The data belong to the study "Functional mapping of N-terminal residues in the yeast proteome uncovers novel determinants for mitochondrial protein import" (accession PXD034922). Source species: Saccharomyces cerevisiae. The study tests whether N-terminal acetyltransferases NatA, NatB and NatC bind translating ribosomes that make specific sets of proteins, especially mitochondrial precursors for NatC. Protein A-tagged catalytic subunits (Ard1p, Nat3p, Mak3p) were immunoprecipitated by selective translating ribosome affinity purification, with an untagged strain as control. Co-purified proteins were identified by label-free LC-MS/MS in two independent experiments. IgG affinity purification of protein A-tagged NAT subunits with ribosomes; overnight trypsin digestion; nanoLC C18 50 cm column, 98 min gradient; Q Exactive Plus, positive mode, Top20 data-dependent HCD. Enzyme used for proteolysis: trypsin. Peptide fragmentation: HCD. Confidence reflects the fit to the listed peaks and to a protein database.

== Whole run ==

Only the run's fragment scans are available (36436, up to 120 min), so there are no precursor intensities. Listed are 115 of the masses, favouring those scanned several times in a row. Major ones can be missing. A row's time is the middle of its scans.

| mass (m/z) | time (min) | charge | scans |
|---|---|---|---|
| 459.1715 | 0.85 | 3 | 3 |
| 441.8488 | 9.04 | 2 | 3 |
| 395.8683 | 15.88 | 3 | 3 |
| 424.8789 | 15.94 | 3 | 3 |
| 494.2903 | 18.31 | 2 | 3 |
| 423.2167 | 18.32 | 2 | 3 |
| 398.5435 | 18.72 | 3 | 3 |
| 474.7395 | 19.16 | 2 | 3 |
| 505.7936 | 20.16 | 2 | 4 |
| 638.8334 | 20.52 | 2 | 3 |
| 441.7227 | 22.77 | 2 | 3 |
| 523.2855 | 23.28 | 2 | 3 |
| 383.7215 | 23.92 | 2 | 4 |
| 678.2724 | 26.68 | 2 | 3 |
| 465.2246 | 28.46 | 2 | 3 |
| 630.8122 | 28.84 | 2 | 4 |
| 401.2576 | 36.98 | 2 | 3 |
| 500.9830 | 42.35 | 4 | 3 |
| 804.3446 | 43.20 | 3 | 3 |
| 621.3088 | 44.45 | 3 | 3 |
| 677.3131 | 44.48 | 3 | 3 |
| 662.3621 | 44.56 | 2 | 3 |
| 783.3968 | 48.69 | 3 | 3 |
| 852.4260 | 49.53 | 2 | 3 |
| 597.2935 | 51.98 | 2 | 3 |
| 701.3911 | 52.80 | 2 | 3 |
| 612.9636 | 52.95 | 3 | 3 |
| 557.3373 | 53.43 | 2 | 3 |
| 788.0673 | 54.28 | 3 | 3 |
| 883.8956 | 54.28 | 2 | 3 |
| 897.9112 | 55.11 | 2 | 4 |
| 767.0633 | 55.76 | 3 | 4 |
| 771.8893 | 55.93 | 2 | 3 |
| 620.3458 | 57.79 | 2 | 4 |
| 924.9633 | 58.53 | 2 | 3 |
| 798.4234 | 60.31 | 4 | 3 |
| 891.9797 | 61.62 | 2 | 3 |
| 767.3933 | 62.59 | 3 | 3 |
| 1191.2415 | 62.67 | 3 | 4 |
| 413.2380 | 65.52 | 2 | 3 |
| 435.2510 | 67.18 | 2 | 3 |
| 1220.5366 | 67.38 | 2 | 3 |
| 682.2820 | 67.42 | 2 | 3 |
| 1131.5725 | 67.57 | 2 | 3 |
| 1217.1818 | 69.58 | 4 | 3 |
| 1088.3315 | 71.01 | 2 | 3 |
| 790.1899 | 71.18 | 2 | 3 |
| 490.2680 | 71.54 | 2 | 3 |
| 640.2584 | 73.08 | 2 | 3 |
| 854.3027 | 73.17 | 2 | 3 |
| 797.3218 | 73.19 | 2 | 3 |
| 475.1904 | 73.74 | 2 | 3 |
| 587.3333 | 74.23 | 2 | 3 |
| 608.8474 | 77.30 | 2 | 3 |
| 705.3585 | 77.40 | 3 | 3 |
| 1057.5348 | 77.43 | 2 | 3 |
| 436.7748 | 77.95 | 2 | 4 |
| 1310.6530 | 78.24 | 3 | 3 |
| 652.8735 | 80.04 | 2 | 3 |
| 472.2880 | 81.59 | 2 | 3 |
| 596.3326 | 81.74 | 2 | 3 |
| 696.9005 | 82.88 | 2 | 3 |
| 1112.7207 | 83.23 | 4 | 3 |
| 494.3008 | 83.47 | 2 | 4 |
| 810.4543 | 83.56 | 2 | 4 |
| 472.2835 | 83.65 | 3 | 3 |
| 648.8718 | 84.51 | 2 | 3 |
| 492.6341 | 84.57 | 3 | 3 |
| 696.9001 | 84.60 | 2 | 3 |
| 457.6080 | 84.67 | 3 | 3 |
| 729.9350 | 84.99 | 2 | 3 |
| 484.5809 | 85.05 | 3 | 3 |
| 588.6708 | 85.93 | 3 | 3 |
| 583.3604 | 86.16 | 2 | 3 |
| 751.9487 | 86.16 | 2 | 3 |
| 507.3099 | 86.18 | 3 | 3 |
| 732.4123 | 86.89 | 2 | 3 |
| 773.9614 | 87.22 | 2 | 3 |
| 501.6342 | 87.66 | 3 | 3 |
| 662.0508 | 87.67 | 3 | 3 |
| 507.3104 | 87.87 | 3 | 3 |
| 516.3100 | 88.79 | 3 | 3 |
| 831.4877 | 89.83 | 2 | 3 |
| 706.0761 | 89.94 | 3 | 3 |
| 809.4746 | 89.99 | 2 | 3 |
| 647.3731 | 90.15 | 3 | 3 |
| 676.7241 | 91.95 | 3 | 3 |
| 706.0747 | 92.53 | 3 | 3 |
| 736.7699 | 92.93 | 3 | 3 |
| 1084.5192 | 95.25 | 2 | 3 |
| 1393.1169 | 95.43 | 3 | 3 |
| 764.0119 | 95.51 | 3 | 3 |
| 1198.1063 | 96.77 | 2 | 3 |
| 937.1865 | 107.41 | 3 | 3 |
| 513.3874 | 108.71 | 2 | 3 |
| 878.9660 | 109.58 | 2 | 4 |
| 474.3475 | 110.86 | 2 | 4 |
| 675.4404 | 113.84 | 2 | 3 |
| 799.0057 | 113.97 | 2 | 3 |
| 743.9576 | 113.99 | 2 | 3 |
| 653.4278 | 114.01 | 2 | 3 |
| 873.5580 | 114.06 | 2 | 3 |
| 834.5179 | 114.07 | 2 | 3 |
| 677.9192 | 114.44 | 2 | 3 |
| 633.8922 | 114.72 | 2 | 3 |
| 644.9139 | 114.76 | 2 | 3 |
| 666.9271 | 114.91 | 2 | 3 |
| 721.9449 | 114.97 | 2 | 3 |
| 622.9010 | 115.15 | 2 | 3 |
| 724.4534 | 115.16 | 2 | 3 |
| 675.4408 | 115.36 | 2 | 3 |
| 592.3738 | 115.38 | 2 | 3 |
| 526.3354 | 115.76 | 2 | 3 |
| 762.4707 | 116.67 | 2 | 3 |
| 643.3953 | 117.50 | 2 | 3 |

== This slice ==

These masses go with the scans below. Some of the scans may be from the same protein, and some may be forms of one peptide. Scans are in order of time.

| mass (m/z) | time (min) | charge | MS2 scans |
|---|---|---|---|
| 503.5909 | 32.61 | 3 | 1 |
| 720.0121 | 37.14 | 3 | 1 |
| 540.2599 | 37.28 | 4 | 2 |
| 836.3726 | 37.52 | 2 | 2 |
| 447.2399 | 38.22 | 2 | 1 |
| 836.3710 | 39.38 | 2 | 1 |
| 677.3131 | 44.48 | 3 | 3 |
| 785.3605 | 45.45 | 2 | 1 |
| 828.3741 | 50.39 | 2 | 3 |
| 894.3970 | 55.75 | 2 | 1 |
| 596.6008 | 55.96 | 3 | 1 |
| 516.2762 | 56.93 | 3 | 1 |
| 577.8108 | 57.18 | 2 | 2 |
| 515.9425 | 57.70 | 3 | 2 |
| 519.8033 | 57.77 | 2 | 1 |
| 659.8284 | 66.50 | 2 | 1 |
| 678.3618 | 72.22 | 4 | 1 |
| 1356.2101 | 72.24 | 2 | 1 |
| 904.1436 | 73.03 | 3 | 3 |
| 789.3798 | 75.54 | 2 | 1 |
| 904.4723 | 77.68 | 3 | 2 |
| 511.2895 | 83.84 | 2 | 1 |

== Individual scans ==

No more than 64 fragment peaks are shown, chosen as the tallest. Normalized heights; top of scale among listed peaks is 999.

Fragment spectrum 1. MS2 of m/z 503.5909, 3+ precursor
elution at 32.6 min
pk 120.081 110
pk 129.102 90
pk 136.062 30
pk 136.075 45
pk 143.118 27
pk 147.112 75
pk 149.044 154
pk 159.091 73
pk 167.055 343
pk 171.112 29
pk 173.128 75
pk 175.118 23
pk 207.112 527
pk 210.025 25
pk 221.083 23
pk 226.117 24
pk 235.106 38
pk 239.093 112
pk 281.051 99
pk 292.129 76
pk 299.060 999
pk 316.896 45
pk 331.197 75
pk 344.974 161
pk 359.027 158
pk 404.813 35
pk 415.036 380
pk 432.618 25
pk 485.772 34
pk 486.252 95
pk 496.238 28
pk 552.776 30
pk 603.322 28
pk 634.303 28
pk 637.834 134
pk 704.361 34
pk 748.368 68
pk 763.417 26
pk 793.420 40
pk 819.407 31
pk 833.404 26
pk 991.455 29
Plausible peptides:
1. SFGLIDNKN(deam)STPSK, probability 85%
From: N-alpha-acetyltransferase 35, NatC auxiliary subunit (MAK10, Q02197)
Fragment annotation: 147.112 y1; 331.197 y3; 634.303 y6; 991.455 y9; 496.238 y9++; 552.776 y10++; 637.834 y12++; 235.106 b2; 292.129 b3; 129.102 y1-H2O; 207.112 a2; 120.081 immonium F

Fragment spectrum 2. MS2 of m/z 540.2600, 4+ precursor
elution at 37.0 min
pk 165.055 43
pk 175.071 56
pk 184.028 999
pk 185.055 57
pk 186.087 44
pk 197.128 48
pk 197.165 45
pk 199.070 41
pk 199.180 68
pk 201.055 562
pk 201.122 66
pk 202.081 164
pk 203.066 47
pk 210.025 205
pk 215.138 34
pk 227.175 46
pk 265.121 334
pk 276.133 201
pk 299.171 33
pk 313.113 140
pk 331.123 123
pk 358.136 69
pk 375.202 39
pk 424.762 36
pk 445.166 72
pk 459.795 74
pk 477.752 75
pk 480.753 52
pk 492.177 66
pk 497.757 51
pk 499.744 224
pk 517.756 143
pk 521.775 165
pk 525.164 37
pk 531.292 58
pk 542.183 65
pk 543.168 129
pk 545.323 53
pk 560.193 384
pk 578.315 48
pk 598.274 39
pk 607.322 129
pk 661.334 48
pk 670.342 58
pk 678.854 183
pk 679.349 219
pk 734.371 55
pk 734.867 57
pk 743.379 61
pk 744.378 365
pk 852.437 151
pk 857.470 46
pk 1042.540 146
Plausible peptides:
1. DSQNDIESNINAIHSMNKK, probability 99%
From: N-alpha-acetyltransferase 35, NatC auxiliary subunit (MAK10, Q02197)
Fragment annotation: 607.322 y5; 744.378 y6; 857.470 y7; 1042.540 y9; 521.775 y9++; 578.315 y10++; 678.854 y12++; 743.379 y13++; 203.066 b2; 331.123 b3; 445.166 b4; 560.193 b5; 670.342 y12-NH3++; 734.371 y13-H2O++; 734.867 y13-NH3++; 185.055 b2-H2O; 313.113 b3-H2O; 542.183 b5-H2O; 543.168 b5-NH3; 175.071 a2; 299.171 int. INA; 358.136 int. QND; 679.349 y12++ iso1

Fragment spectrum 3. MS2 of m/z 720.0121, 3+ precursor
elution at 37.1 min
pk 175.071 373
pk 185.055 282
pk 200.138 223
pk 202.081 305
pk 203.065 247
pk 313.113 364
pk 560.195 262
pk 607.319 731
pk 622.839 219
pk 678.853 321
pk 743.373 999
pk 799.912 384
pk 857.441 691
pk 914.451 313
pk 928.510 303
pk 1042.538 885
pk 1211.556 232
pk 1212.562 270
The same neutral mass as scan 2, at another charge and at about the same time. Recurring here: that scan's b2, b5, y5, y9, y12++ and y13++.
Plausible peptides:
1. DSQNDIESNINAIHSMNKK, probability 99%
From: N-alpha-acetyltransferase 35, NatC auxiliary subunit (MAK10, Q02197)
Fragment annotation: 607.319 y5; 928.510 y8; 1042.538 y9; 678.853 y12++; 743.373 y13++; 799.912 y14++; 857.441 y15++; 914.451 y16++; 203.065 b2; 560.195 b5; 185.055 b2-H2O; 313.113 b3-H2O; 175.071 a2; 202.081 int. SN

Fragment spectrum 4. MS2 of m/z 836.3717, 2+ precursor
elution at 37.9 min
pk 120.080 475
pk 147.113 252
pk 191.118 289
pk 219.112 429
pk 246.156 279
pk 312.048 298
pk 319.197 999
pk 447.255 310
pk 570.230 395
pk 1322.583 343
Plausible peptides:
1. FAMDNEM(ox)EQLQATK, probability 90%
From: N-alpha-acetyltransferase 35, NatC auxiliary subunit (MAK10, Q02197)
Fragment annotation: 147.113 y1; 319.197 y3; 447.255 y4; 1322.583 y11; 219.112 b2; 191.118 a2; 120.080 immonium F

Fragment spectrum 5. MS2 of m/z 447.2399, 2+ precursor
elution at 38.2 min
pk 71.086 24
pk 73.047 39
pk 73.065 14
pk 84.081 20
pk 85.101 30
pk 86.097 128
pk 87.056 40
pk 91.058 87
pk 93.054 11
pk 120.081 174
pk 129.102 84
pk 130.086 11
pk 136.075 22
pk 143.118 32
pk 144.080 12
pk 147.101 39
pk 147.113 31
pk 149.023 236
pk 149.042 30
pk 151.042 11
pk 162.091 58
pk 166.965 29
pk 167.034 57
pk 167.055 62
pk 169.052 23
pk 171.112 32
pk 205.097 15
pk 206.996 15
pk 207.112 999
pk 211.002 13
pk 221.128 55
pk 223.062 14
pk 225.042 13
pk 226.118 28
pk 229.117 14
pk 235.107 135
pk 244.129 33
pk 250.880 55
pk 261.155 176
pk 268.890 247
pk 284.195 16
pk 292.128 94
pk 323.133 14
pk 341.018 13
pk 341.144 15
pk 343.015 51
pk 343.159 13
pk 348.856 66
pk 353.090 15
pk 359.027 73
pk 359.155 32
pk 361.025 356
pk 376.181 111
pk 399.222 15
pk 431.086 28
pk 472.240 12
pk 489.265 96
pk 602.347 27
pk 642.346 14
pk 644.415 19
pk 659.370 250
Relative to scan 1, this peptide measures about 615.29 Da lighter. Shared peaks include that scan's b2, b3 and y1.
Plausible peptides:
1. SFGLIDNK, probability 99%
From: N-alpha-acetyltransferase 35, NatC auxiliary subunit (MAK10, Q02197)
Fragment annotation: 147.113 y1; 261.155 y2; 376.181 y3; 489.265 y4; 602.347 y5; 659.370 y6; 235.107 b2; 292.128 b3; 129.102 y1-H2O; 130.086 y1-NH3; 244.129 y2-NH3; 359.155 y3-NH3; 472.240 y4-NH3; 642.346 y6-NH3; 207.112 a2; 143.118 int. GL-CO; 171.112 int. GL; 205.097 int. FG; 229.117 int. ID; 284.195 int. GLI; 343.159 int. IDN; 399.222 int. GLID; 84.081 immonium K-NH3; 86.097 immonium L/I; 87.056 immonium N; 120.081 immonium F

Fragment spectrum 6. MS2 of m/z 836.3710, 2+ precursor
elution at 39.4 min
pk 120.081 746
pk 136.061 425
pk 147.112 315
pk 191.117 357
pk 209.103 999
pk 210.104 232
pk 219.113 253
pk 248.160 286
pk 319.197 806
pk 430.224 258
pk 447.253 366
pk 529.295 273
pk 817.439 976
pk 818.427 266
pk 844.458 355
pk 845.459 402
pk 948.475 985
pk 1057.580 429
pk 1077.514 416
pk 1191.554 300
The same precursor as scan 4. A modification may sit on another residue here, which would move the fragments between the two sites. The peaks in common include that scan's b2, y1, y3 and y4.
Plausible peptides:
1. FAM(ox)DNEMEQLQATK, probability 99%
From: N-alpha-acetyltransferase 35, NatC auxiliary subunit (MAK10, Q02197)
Fragment annotation: 147.112 y1; 248.160 y2; 319.197 y3; 447.253 y4; 817.439 y7; 948.475 y8; 1077.514 y9; 1191.554 y10; 219.113 b2; 430.224 y4-NH3; 191.117 a2; 120.081 immonium F

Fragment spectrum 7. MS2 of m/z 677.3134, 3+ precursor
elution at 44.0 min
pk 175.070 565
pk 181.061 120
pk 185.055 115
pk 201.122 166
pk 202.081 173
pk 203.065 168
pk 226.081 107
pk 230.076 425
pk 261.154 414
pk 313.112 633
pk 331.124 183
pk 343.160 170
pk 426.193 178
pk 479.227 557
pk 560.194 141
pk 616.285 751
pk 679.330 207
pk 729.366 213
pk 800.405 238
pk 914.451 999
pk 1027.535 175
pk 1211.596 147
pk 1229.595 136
Compared with scan 2, this peptide measures about 128.09 Da lighter. Recurring here: scan 2's b2, b3 and b5. Moved by the same mass, divided by the ion's charge: scan 2's y5 to 479.227 (y4 here), y6 to 616.285 (y5 here), y7 to 729.366 (y6 here), y9 to 914.451 (y8 here), y13++ to 679.330 (y12++ here).
Plausible peptides:
1. DSQNDIESNINAIHSMNK, probability 99%
From: N-alpha-acetyltransferase 35, NatC auxiliary subunit (MAK10, Q02197)
Fragment annotation: 261.154 y2; 479.227 y4; 616.285 y5; 729.366 y6; 800.405 y7; 914.451 y8; 1027.535 y9; 679.330 y12++; 203.065 b2; 331.124 b3; 560.194 b5; 185.055 b2-H2O; 313.112 b3-H2O; 175.070 a2; 202.081 int. SN; 230.076 int. ND; 343.160 int. NDI

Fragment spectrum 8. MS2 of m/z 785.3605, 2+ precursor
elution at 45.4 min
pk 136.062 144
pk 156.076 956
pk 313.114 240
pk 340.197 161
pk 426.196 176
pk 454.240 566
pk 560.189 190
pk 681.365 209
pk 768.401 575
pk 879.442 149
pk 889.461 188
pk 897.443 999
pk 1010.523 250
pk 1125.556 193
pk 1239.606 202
Relative to scan 7, the neutral mass is about 460.21 Da lighter. Recurring here: that scan's b5. Moved by the same mass: that scan's y5 to 156.076 (y1 here), y7 to 340.197 (y3 here), y8 to 454.240 (y4 here).
Plausible peptides:
1. DSQNDIESNINAIH, probability 99%
From: N-alpha-acetyltransferase 35, NatC auxiliary subunit (MAK10, Q02197)
Fragment annotation: 156.076 y1; 340.197 y3; 454.240 y4; 681.365 y6; 768.401 y7; 897.443 y8; 1010.523 y9; 1125.556 y10; 1239.606 y11; 560.189 b5; 313.114 b3-H2O

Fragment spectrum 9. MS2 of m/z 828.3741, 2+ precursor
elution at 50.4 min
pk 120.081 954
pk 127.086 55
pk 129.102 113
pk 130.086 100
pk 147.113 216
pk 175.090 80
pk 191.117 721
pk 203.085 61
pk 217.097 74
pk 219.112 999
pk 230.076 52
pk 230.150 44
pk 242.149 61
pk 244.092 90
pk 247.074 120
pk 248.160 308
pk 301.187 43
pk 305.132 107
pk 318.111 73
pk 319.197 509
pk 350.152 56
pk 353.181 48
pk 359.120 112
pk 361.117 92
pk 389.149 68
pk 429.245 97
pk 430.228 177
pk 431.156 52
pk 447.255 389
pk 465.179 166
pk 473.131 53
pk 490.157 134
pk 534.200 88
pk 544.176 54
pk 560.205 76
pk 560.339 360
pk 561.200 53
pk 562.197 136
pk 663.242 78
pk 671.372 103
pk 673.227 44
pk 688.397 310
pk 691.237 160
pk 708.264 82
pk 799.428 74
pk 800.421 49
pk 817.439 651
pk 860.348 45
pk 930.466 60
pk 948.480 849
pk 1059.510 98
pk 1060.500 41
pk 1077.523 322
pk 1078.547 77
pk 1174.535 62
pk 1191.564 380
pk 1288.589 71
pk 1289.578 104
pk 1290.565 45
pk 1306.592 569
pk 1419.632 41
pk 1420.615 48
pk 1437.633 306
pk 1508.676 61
Compared with scan 6, the neutral mass is about 15.99 Da lighter. Shared peaks include that scan's y1, y2, y3, y4, y7, y8, y9 and y10.
Plausible peptides:
1. FAMDNEMEQLQATK, probability 99%
From: N-alpha-acetyltransferase 35, NatC auxiliary subunit (MAK10, Q02197)
Fragment annotation: 147.113 y1; 248.160 y2; 319.197 y3; 447.255 y4; 560.339 y5; 688.397 y6; 817.439 y7; 948.480 y8; 1077.523 y9; 1191.564 y10; 1306.592 y11; 1437.633 y12; 1508.676 y13; 219.112 b2; 350.152 b3; 465.179 b4; 708.264 b6; 129.102 y1-H2O; 130.086 y1-NH3; 230.150 y2-H2O; 301.187 y3-H2O; 429.245 y4-H2O; 430.228 y4-NH3; 671.372 y6-NH3; 799.428 y7-H2O; 930.466 y8-H2O; 1059.510 y9-H2O; 1060.500 y9-NH3; 1174.535 y10-NH3; 1288.589 y11-H2O; 1419.632 y12-H2O; 1420.615 y12-NH3; 562.197 b5-NH3; 691.237 b6-NH3; 191.117 a2; 175.090 int. AM-CO; 203.085 int. AM; 230.076 int. DN; 242.149 int. QL; 244.092 int. NE; 247.074 int. MD; 318.111 int. AMD; 359.120 int. DNE; 361.117 int. MDN; 389.149 int. MEQ; 490.157 int. MDNE; 120.081 immonium F

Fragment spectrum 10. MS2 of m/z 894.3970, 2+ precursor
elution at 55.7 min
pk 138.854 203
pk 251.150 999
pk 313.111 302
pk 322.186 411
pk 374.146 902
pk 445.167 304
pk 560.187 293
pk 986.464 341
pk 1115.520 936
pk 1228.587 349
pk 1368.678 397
Against scan 8, the neutral mass is about 218.07 Da heavier. Shared peaks include that scan's b5. Moved by the same mass: that scan's y1 to 374.146 (y3 here), y7 to 986.464 (y9 here), y8 to 1115.520 (y10 here), y9 to 1228.587 (y11 here).
Plausible peptides:
1. DSQNDIESNINAIHSM, probability 90%
From: N-alpha-acetyltransferase 35, NatC auxiliary subunit (MAK10, Q02197)
Fragment annotation: 374.146 y3; 986.464 y9; 1115.520 y10; 1228.587 y11; 445.167 b4; 560.187 b5; 313.111 b3-H2O; 251.150 int. IH; 322.186 int. AIH

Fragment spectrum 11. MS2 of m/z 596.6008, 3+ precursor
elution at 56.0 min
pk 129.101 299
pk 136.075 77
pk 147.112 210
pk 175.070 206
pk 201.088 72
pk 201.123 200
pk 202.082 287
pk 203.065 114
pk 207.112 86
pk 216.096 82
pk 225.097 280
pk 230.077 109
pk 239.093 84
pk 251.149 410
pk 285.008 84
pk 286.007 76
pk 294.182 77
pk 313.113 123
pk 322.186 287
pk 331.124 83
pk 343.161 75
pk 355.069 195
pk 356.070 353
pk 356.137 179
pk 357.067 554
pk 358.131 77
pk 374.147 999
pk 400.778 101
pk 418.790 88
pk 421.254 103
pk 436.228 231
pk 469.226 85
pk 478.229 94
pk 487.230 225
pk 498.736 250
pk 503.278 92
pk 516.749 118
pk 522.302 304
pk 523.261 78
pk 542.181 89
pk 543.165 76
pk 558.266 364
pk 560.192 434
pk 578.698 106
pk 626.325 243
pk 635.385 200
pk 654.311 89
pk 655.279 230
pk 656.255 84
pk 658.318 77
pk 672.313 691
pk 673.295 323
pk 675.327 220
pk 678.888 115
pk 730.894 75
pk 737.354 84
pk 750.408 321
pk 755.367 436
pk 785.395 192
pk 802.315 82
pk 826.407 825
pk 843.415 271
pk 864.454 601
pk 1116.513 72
Compared with scan 8, the neutral mass is about 218.07 Da heavier. The peaks in common include that scan's b5. Moved by the same mass: scan 8's y1 to 374.147 (y3 here), y3 to 558.266 (y5 here), y4 to 672.313 (y6 here).
Plausible peptides:
1. DSQNDIESNINAIHSM, probability 99%
From: N-alpha-acetyltransferase 35, NatC auxiliary subunit (MAK10, Q02197)
Fragment annotation: 374.147 y3; 487.230 y4; 558.266 y5; 672.313 y6; 785.395 y7; 203.065 b2; 331.124 b3; 560.192 b5; 802.315 b7; 356.137 y3-H2O; 469.226 y4-H2O; 655.279 y6-NH3; 313.113 b3-H2O; 542.181 b5-H2O; 543.165 b5-NH3; 656.255 b6-NH3; 175.070 a2; 322.186 int. AIH; 343.161 int. NDI; 358.131 int. QND; 436.228 int. NAIH

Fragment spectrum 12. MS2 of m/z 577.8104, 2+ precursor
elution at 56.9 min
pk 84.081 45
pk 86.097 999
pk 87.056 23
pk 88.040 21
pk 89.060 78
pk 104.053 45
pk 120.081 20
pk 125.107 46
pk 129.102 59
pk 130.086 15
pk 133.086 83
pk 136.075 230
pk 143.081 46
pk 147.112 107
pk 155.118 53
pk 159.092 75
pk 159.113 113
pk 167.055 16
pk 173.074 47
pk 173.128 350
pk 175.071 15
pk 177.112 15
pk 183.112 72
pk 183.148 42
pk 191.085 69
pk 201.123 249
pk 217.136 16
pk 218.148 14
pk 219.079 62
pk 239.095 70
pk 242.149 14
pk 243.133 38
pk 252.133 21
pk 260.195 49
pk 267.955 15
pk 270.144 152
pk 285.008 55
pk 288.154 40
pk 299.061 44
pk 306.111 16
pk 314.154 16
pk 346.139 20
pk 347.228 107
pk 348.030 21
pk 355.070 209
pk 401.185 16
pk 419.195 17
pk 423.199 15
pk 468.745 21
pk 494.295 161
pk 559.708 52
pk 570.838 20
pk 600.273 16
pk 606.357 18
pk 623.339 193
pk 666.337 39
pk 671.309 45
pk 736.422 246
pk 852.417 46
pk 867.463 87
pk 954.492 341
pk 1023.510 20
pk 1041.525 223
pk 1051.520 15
Plausible peptides:
1. LSSMIEFSLK, probability 99%
From: N-alpha-acetyltransferase 35, NatC auxiliary subunit (MAK10, Q02197)
Fragment annotation: 147.112 y1; 260.195 y2; 347.228 y3; 494.295 y4; 623.339 y5; 736.422 y6; 867.463 y7; 954.492 y8; 1041.525 y9; 201.123 b2; 288.154 b3; 419.195 b4; 129.102 y1-H2O; 130.086 y1-NH3; 468.745 y8-H2O++; 1023.510 y9-H2O; 183.112 b2-H2O; 270.144 b3-H2O; 401.185 b4-H2O; 173.128 a2; 175.071 int. SS; 191.085 int. SM-CO; 219.079 int. SM; 243.133 int. IE; 306.111 int. SSM; 84.081 immonium K-NH3; 86.097 immonium L/I; 104.053 immonium M; 120.081 immonium F

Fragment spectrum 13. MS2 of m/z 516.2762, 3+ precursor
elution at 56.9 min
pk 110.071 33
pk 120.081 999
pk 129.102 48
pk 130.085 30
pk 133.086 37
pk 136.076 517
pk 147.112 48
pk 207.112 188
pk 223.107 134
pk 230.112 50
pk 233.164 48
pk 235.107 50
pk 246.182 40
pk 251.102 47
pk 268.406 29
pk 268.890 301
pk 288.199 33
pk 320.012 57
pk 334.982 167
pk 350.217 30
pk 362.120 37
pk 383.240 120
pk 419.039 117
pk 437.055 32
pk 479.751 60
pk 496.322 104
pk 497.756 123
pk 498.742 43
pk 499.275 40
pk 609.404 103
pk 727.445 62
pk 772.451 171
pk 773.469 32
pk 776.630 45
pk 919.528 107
Plausible peptides:
1. FSYTQFYLLHVK as its M+1 isotope, probability 99%
From: N-alpha-acetyltransferase 35, NatC auxiliary subunit (MAK10, Q02197)
Fragment annotation: 147.112 y1; 246.182 y2; 383.240 y3; 496.322 y4; 609.404 y5; 919.528 y7; 235.107 b2; 129.102 y1-H2O; 130.085 y1-NH3; 207.112 a2; 223.107 int. SY-CO; 230.112 int. TQ; 251.102 int. SY; 350.217 int. LHV; 110.071 immonium H; 120.081 immonium F; 136.076 immonium Y

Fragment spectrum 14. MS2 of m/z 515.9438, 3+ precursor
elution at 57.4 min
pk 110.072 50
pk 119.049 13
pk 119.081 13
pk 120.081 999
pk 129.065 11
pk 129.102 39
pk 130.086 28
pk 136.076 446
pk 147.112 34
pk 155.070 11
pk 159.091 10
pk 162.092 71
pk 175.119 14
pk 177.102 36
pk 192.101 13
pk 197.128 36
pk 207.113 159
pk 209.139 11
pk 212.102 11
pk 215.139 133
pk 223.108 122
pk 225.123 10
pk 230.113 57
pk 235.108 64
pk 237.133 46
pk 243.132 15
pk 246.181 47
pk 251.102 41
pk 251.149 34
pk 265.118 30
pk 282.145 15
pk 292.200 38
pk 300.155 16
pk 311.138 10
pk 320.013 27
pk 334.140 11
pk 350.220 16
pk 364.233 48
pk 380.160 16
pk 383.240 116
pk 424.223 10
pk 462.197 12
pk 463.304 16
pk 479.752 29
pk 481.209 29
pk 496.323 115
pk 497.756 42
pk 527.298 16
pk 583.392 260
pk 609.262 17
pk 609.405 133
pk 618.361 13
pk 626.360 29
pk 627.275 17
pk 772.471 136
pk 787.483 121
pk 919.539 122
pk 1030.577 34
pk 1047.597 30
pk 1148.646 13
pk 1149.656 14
Plausible peptides:
1. FSYTQFYLLHVK, probability 99%
From: N-alpha-acetyltransferase 35, NatC auxiliary subunit (MAK10, Q02197)
Fragment annotation: 147.112 y1; 246.181 y2; 383.240 y3; 496.323 y4; 609.405 y5; 772.471 y6; 919.539 y7; 1047.597 y8; 1148.646 y9; 235.108 b2; 627.275 b5; 129.102 y1-H2O; 130.086 y1-NH3; 1030.577 y8-NH3; 380.160 b3-H2O; 481.209 b4-H2O; 609.262 b5-H2O; 207.113 a2; 209.139 int. HV-CO; 212.102 int. TQ-H2O; 223.108 int. SY-CO; 230.113 int. TQ; 237.133 int. HV; 251.102 int. SY; 251.149 int. LH; 265.118 int. YT; 311.138 int. FY; 350.220 int. LHV; 364.233 int. LLH; 424.223 int. FYL; 463.304 int. LLHV; 527.298 int. YLLH; 110.072 immonium H; 120.081 immonium F; 136.076 immonium Y; 1149.656 y9 iso1

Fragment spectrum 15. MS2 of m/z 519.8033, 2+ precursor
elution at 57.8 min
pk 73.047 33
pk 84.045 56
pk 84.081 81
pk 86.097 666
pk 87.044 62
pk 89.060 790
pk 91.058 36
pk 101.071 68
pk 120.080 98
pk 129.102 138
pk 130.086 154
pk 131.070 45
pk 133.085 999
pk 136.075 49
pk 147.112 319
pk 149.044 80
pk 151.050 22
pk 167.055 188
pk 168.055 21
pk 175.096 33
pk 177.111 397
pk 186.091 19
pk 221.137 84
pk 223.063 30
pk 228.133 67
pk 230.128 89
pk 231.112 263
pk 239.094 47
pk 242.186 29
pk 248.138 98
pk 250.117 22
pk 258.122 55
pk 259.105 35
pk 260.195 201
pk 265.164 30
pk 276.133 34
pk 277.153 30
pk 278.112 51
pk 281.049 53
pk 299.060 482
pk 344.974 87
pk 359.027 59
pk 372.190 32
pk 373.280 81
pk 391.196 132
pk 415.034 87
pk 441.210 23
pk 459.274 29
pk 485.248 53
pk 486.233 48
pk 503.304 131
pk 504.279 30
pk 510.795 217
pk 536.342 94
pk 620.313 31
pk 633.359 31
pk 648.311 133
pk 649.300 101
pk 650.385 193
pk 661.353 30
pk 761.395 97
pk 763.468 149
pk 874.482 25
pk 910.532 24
Plausible peptides:
1. QFLNYLLK, probability 99%
From: N-alpha-acetyltransferase 35, NatC auxiliary subunit (MAK10, Q02197)
Fragment annotation: 147.112 y1; 260.195 y2; 373.280 y3; 536.342 y4; 650.385 y5; 763.468 y6; 910.532 y7; 276.133 b2; 129.102 y1-H2O; 130.086 y1-NH3; 242.186 y2-H2O; 633.359 y5-NH3; 258.122 b2-H2O; 259.105 b2-NH3; 372.190 b3-NH3; 485.248 b4-H2O; 486.233 b4-NH3; 648.311 b5-H2O; 649.300 b5-NH3; 761.395 b6-H2O; 874.482 b7-H2O; 101.071 a1; 248.138 a2; 510.795 precursor-H2O++; 391.196 int. LNY; 504.279 int. LNYL; 84.045 immonium Q-NH3; 84.081 immonium K-NH3; 86.097 immonium L/I; 120.080 immonium F; 136.075 immonium Y

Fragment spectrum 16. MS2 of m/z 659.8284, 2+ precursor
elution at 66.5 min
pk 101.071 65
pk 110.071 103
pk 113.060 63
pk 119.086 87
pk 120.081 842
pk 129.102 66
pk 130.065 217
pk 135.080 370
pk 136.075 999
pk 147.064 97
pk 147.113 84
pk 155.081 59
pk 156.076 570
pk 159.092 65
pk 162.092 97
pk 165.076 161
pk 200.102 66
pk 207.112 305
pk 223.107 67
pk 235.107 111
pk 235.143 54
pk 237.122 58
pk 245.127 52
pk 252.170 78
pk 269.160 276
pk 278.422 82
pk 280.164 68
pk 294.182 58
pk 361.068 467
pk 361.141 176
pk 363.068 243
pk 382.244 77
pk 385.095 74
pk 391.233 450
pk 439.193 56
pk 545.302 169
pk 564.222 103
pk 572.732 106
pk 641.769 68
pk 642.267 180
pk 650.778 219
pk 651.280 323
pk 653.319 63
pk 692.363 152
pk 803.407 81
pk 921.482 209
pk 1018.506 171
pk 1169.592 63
Relative to scan 14, the neutral mass is about 227.17 Da lighter. Recurring here: that scan's b2. Moved by the same mass: scan 14's y3 to 156.076 (y1 here), y4 to 269.160 (y2 here), y5 to 382.244 (y3 here), y6 to 545.302 (y4 here), y9 to 921.482 (y7 here).
Plausible peptides:
1. FSYTQFYLLH, probability 99%
From: N-alpha-acetyltransferase 35, NatC auxiliary subunit (MAK10, Q02197)
Fragment annotation: 156.076 y1; 269.160 y2; 382.244 y3; 545.302 y4; 921.482 y7; 235.107 b2; 803.407 y6-NH3; 207.112 a2; 439.193 int. QFY; 101.071 immonium Q; 110.071 immonium H; 120.081 immonium F; 136.075 immonium Y

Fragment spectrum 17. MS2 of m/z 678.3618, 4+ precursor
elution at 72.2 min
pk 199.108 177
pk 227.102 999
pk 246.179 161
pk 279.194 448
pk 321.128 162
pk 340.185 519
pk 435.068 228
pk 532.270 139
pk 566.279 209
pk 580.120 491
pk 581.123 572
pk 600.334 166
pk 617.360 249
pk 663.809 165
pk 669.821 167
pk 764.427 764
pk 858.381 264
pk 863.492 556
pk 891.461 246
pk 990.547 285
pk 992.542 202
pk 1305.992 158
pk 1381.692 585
Plausible peptides:
1. FKPFNSIGVPELPEYEVFQQTLK, probability 90%
From: N-alpha-acetyltransferase 35, NatC auxiliary subunit (MAK10, Q02197)
Fragment annotation: 617.360 y5; 764.427 y6; 863.492 y7; 992.542 y8; 1381.692 y11; 891.461 b8; 990.547 b9; 600.334 y5-NH3; 340.185 int. PEL; 566.279 int. PELPE

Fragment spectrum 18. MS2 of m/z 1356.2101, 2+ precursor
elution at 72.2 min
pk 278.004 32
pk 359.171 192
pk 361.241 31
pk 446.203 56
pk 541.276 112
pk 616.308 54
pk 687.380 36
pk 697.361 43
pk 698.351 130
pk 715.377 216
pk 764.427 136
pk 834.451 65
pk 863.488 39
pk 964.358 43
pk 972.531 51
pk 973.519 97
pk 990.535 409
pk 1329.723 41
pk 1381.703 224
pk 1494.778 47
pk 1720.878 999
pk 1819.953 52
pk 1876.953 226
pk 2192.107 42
Plausible peptides:
1. FKPFNSIGVPELPEYEVFQQTLK as its M+1 isotope, probability 90%
From: N-alpha-acetyltransferase 35, NatC auxiliary subunit (MAK10, Q02197)
Fragment annotation: 361.241 y3; 764.427 y6; 863.488 y7; 1381.703 y11; 1494.778 y12; 1720.878 y14; 1819.953 y15; 1876.953 y16; 834.451 b7; 990.535 b9; 1329.723 b12; 972.531 b9-H2O; 973.519 b9-NH3; 359.171 int. PFN; 446.203 int. PFNS; 616.308 int. PFNSIG

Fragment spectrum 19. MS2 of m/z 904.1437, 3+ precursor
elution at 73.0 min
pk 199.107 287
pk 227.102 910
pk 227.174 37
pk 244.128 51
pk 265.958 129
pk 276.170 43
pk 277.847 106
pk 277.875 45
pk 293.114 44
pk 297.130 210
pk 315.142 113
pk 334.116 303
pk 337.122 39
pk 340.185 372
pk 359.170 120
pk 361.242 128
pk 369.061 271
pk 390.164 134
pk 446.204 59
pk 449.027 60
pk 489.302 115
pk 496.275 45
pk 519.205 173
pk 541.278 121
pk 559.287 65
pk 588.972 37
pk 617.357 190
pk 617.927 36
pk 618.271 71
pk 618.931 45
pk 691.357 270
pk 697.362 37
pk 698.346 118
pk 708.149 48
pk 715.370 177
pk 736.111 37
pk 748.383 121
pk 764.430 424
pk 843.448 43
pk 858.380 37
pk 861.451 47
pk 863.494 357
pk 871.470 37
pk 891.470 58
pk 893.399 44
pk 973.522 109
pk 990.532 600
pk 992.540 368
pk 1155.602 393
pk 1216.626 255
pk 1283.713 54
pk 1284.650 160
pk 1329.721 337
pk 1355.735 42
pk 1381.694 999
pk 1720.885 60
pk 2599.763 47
Same neutral mass as scan 17, at another charge. Recurring here: scan 17's b8, b9, y5, y6, y7, y8 and y11.
Plausible peptides:
1. FKPFNSIGVPELPEYEVFQQTLK, probability 99%
From: N-alpha-acetyltransferase 35, NatC auxiliary subunit (MAK10, Q02197)
Fragment annotation: 361.242 y3; 489.302 y4; 617.357 y5; 764.430 y6; 863.494 y7; 992.540 y8; 1155.602 y9; 1284.650 y10; 1381.694 y11; 691.357 y11++; 1720.885 y14; 276.170 b2; 891.470 b8; 990.532 b9; 1216.626 b11; 1329.721 b12; 973.522 b9-NH3; 199.107 int. PE-CO; 227.102 int. PE; 293.114 int. EY; 340.185 int. PEL; 359.170 int. PFN; 390.164 int. PEY; 446.204 int. PFNS; 519.205 int. PEYE; 559.287 int. PFNSI

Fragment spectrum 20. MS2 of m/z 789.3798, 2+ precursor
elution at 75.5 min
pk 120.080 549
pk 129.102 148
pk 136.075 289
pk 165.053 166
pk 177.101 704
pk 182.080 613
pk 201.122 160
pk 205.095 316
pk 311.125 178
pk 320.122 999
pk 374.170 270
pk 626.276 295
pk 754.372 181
Plausible peptides:
1. GFDLDIYKPFEAY, probability 90%
From: N-alpha-acetyltransferase 35, NatC auxiliary subunit (MAK10, Q02197)
Fragment annotation: 182.080 y1; 626.276 y5; 754.372 y6; 205.095 b2; 320.122 b3; 177.101 a2; 374.170 int. PFE; 120.080 immonium F; 136.075 immonium Y

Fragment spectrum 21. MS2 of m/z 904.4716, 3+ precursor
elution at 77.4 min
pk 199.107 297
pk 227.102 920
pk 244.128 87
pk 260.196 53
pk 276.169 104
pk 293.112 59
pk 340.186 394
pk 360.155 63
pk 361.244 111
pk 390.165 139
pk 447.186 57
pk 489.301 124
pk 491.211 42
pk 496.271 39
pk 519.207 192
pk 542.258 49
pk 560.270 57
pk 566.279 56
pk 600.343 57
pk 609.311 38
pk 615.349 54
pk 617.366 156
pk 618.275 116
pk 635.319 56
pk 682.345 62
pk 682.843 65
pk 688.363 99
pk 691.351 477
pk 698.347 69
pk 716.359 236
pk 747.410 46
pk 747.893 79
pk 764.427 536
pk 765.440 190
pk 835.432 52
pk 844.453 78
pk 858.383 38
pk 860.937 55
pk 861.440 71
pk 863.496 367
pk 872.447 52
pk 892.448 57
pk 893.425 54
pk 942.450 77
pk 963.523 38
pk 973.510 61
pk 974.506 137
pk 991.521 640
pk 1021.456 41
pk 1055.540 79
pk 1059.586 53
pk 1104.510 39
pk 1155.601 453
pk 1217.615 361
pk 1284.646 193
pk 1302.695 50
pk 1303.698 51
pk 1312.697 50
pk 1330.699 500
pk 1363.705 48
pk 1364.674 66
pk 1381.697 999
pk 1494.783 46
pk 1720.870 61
Against scan 17, this peptide measures about 0.97 Da heavier. Recurring here: that scan's y5, y6, y7 and y11. Shifted by that mass: scan 17's b8 to 892.448, b9 to 991.521.
Plausible peptides:
1. FKPFN(deam)SIGVPELPEYEVFQQTLK, probability 95%
From: N-alpha-acetyltransferase 35, NatC auxiliary subunit (MAK10, Q02197)
Fragment annotation: 260.196 y2; 361.244 y3; 489.301 y4; 617.366 y5; 764.427 y6; 863.496 y7; 1155.601 y9; 1284.646 y10; 1381.697 y11; 691.351 y11++; 1494.783 y12; 747.893 y12++; 1720.870 y14; 860.937 y14++; 276.169 b2; 635.319 b5; 835.432 b7; 892.448 b8; 991.521 b9; 1217.615 b11; 609.311 b11++; 1330.699 b12; 1364.674 y11-NH3; 682.345 y11-H2O++; 682.843 y11-NH3++; 973.510 b9-H2O; 1312.697 b12-H2O; 963.523 a9; 199.107 int. PE-CO; 227.102 int. PE; 293.112 int. EY; 340.186 int. PEL; 360.155 int. PFN(deam); 390.165 int. PEY; 447.186 int. PFN(deam)S; 519.207 int. PEYE; 560.270 int. PFN(deam)SI; 566.279 int. PELPE; 618.275 int. PEYEV; 861.440 y14++ iso1

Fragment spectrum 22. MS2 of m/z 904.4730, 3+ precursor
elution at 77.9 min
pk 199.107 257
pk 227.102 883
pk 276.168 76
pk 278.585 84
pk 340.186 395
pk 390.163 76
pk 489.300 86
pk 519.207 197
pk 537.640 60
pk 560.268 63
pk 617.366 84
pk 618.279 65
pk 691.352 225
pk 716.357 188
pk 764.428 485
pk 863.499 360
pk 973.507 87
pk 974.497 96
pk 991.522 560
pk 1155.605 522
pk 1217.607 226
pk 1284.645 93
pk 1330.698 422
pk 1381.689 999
The same precursor as scan 21. Recurring here: scan 21's y4, y5, y6, y7, y9, y10, y11 and y11++.
Plausible peptides:
1. FKPFN(deam)SIGVPELPEYEVFQQTLK, probability 80%
From: N-alpha-acetyltransferase 35, NatC auxiliary subunit (MAK10, Q02197), if the peptide is right
Fragment annotation: 489.300 y4; 617.366 y5; 764.428 y6; 863.499 y7; 1155.605 y9; 1284.645 y10; 1381.689 y11; 691.352 y11++; 276.168 b2; 991.522 b9; 1217.607 b11; 1330.698 b12; 974.497 b17++; 973.507 b9-H2O; 199.107 int. PE-CO; 227.102 int. PE; 340.186 int. PEL; 390.163 int. PEY; 519.207 int. PEYE; 560.268 int. PFN(deam)SI; 618.279 int. PEYEV

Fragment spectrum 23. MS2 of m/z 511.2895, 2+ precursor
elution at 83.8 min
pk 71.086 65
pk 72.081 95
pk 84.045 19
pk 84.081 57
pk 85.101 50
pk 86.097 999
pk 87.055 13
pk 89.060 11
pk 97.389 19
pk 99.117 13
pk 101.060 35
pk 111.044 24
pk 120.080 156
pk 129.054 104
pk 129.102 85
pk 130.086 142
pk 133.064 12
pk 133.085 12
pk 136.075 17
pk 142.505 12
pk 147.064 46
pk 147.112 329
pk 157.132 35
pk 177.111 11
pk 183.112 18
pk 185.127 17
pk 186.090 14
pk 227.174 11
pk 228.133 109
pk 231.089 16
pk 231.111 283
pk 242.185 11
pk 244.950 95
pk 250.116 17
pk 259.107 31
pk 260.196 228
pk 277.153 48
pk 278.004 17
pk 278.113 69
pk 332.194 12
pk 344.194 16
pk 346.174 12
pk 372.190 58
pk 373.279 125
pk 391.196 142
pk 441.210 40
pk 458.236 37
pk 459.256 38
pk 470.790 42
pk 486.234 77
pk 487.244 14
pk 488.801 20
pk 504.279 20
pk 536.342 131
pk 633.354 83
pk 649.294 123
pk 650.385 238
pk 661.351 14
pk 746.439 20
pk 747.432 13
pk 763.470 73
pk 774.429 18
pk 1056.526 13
Relative to scan 15, this peptide measures about 17.03 Da lighter. Recurring here: that scan's y1, y2, y3, y4, y5 and y6. Shifted by that mass: that scan's b2 to 259.107.
Plausible peptides:
1. (pyro)-QFLNYLLK, probability 99%
From: N-alpha-acetyltransferase 35, NatC auxiliary subunit (MAK10, Q02197)
Fragment annotation: 147.112 y1; 260.196 y2; 373.279 y3; 536.342 y4; 650.385 y5; 763.470 y6; 259.107 b2; 372.190 b3; 486.234 b4; 649.294 b5; 129.102 y1-H2O; 130.086 y1-NH3; 242.185 y2-H2O; 633.354 y5-NH3; 746.439 y6-NH3; 84.045 a1; 231.111 a2; 344.194 a3; 458.236 a4; 227.174 int. LL; 228.133 int. LN; 250.116 int. NY-CO; 277.153 int. YL; 278.113 int. NY; 391.196 int. LNY; 504.279 int. LNYL; 84.081 immonium K-NH3; 86.097 immonium L/I; 87.055 immonium N; 120.080 immonium F; 136.075 immonium Y

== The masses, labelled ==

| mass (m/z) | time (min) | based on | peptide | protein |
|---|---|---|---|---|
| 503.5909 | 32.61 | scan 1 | SFGLIDNKN(deam)STPSK | MAK10 |
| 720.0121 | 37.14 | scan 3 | DSQNDIESNINAIHSMNKK | MAK10 |
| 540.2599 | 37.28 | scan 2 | DSQNDIESNINAIHSMNKK | MAK10 |
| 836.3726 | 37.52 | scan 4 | FAMDNEM(ox)EQLQATK | MAK10 |
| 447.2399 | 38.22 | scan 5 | SFGLIDNK | MAK10 |
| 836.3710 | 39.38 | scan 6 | FAM(ox)DNEMEQLQATK | MAK10 |
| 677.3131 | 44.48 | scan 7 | DSQNDIESNINAIHSMNK | MAK10 |
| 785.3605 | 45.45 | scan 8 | DSQNDIESNINAIH | MAK10 |
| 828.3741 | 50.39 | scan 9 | FAMDNEMEQLQATK | MAK10 |
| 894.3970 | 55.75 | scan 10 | DSQNDIESNINAIHSM | MAK10 |
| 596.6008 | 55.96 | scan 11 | DSQNDIESNINAIHSM | MAK10 |
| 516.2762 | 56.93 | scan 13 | FSYTQFYLLHVK as its M+1 isotope | MAK10 |
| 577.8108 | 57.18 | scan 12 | LSSMIEFSLK | MAK10 |
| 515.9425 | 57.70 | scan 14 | FSYTQFYLLHVK | MAK10 |
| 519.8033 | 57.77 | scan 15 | QFLNYLLK | MAK10 |
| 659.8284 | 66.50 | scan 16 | FSYTQFYLLH | MAK10 |
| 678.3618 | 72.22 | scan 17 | FKPFNSIGVPELPEYEVFQQTLK | MAK10 |
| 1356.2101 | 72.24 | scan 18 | FKPFNSIGVPELPEYEVFQQTLK as its M+1 isotope | MAK10 |
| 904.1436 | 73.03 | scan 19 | FKPFNSIGVPELPEYEVFQQTLK | MAK10 |
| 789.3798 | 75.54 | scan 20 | GFDLDIYKPFEAY | MAK10 |
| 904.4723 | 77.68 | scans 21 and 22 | FKPFN(deam)SIGVPELPEYEVFQQTLK | MAK10 |
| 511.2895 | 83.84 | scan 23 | (pyro)-QFLNYLLK | MAK10 |

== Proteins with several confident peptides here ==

- Scans 1, 2, 3, 4, 5, 6, 7, 8, 9, 10, 11, 12, 13, 14, 15, 16, 17, 18, 19, 20, 21 and 23: 13 peptides of N-alpha-acetyltransferase 35, NatC auxiliary subunit (MAK10, Q02197). These scans cover residues 356-367, 442-464, 483-501, 520-541, 562-575 and 587-609 of its 733 residues. Scan 22 may belong here too.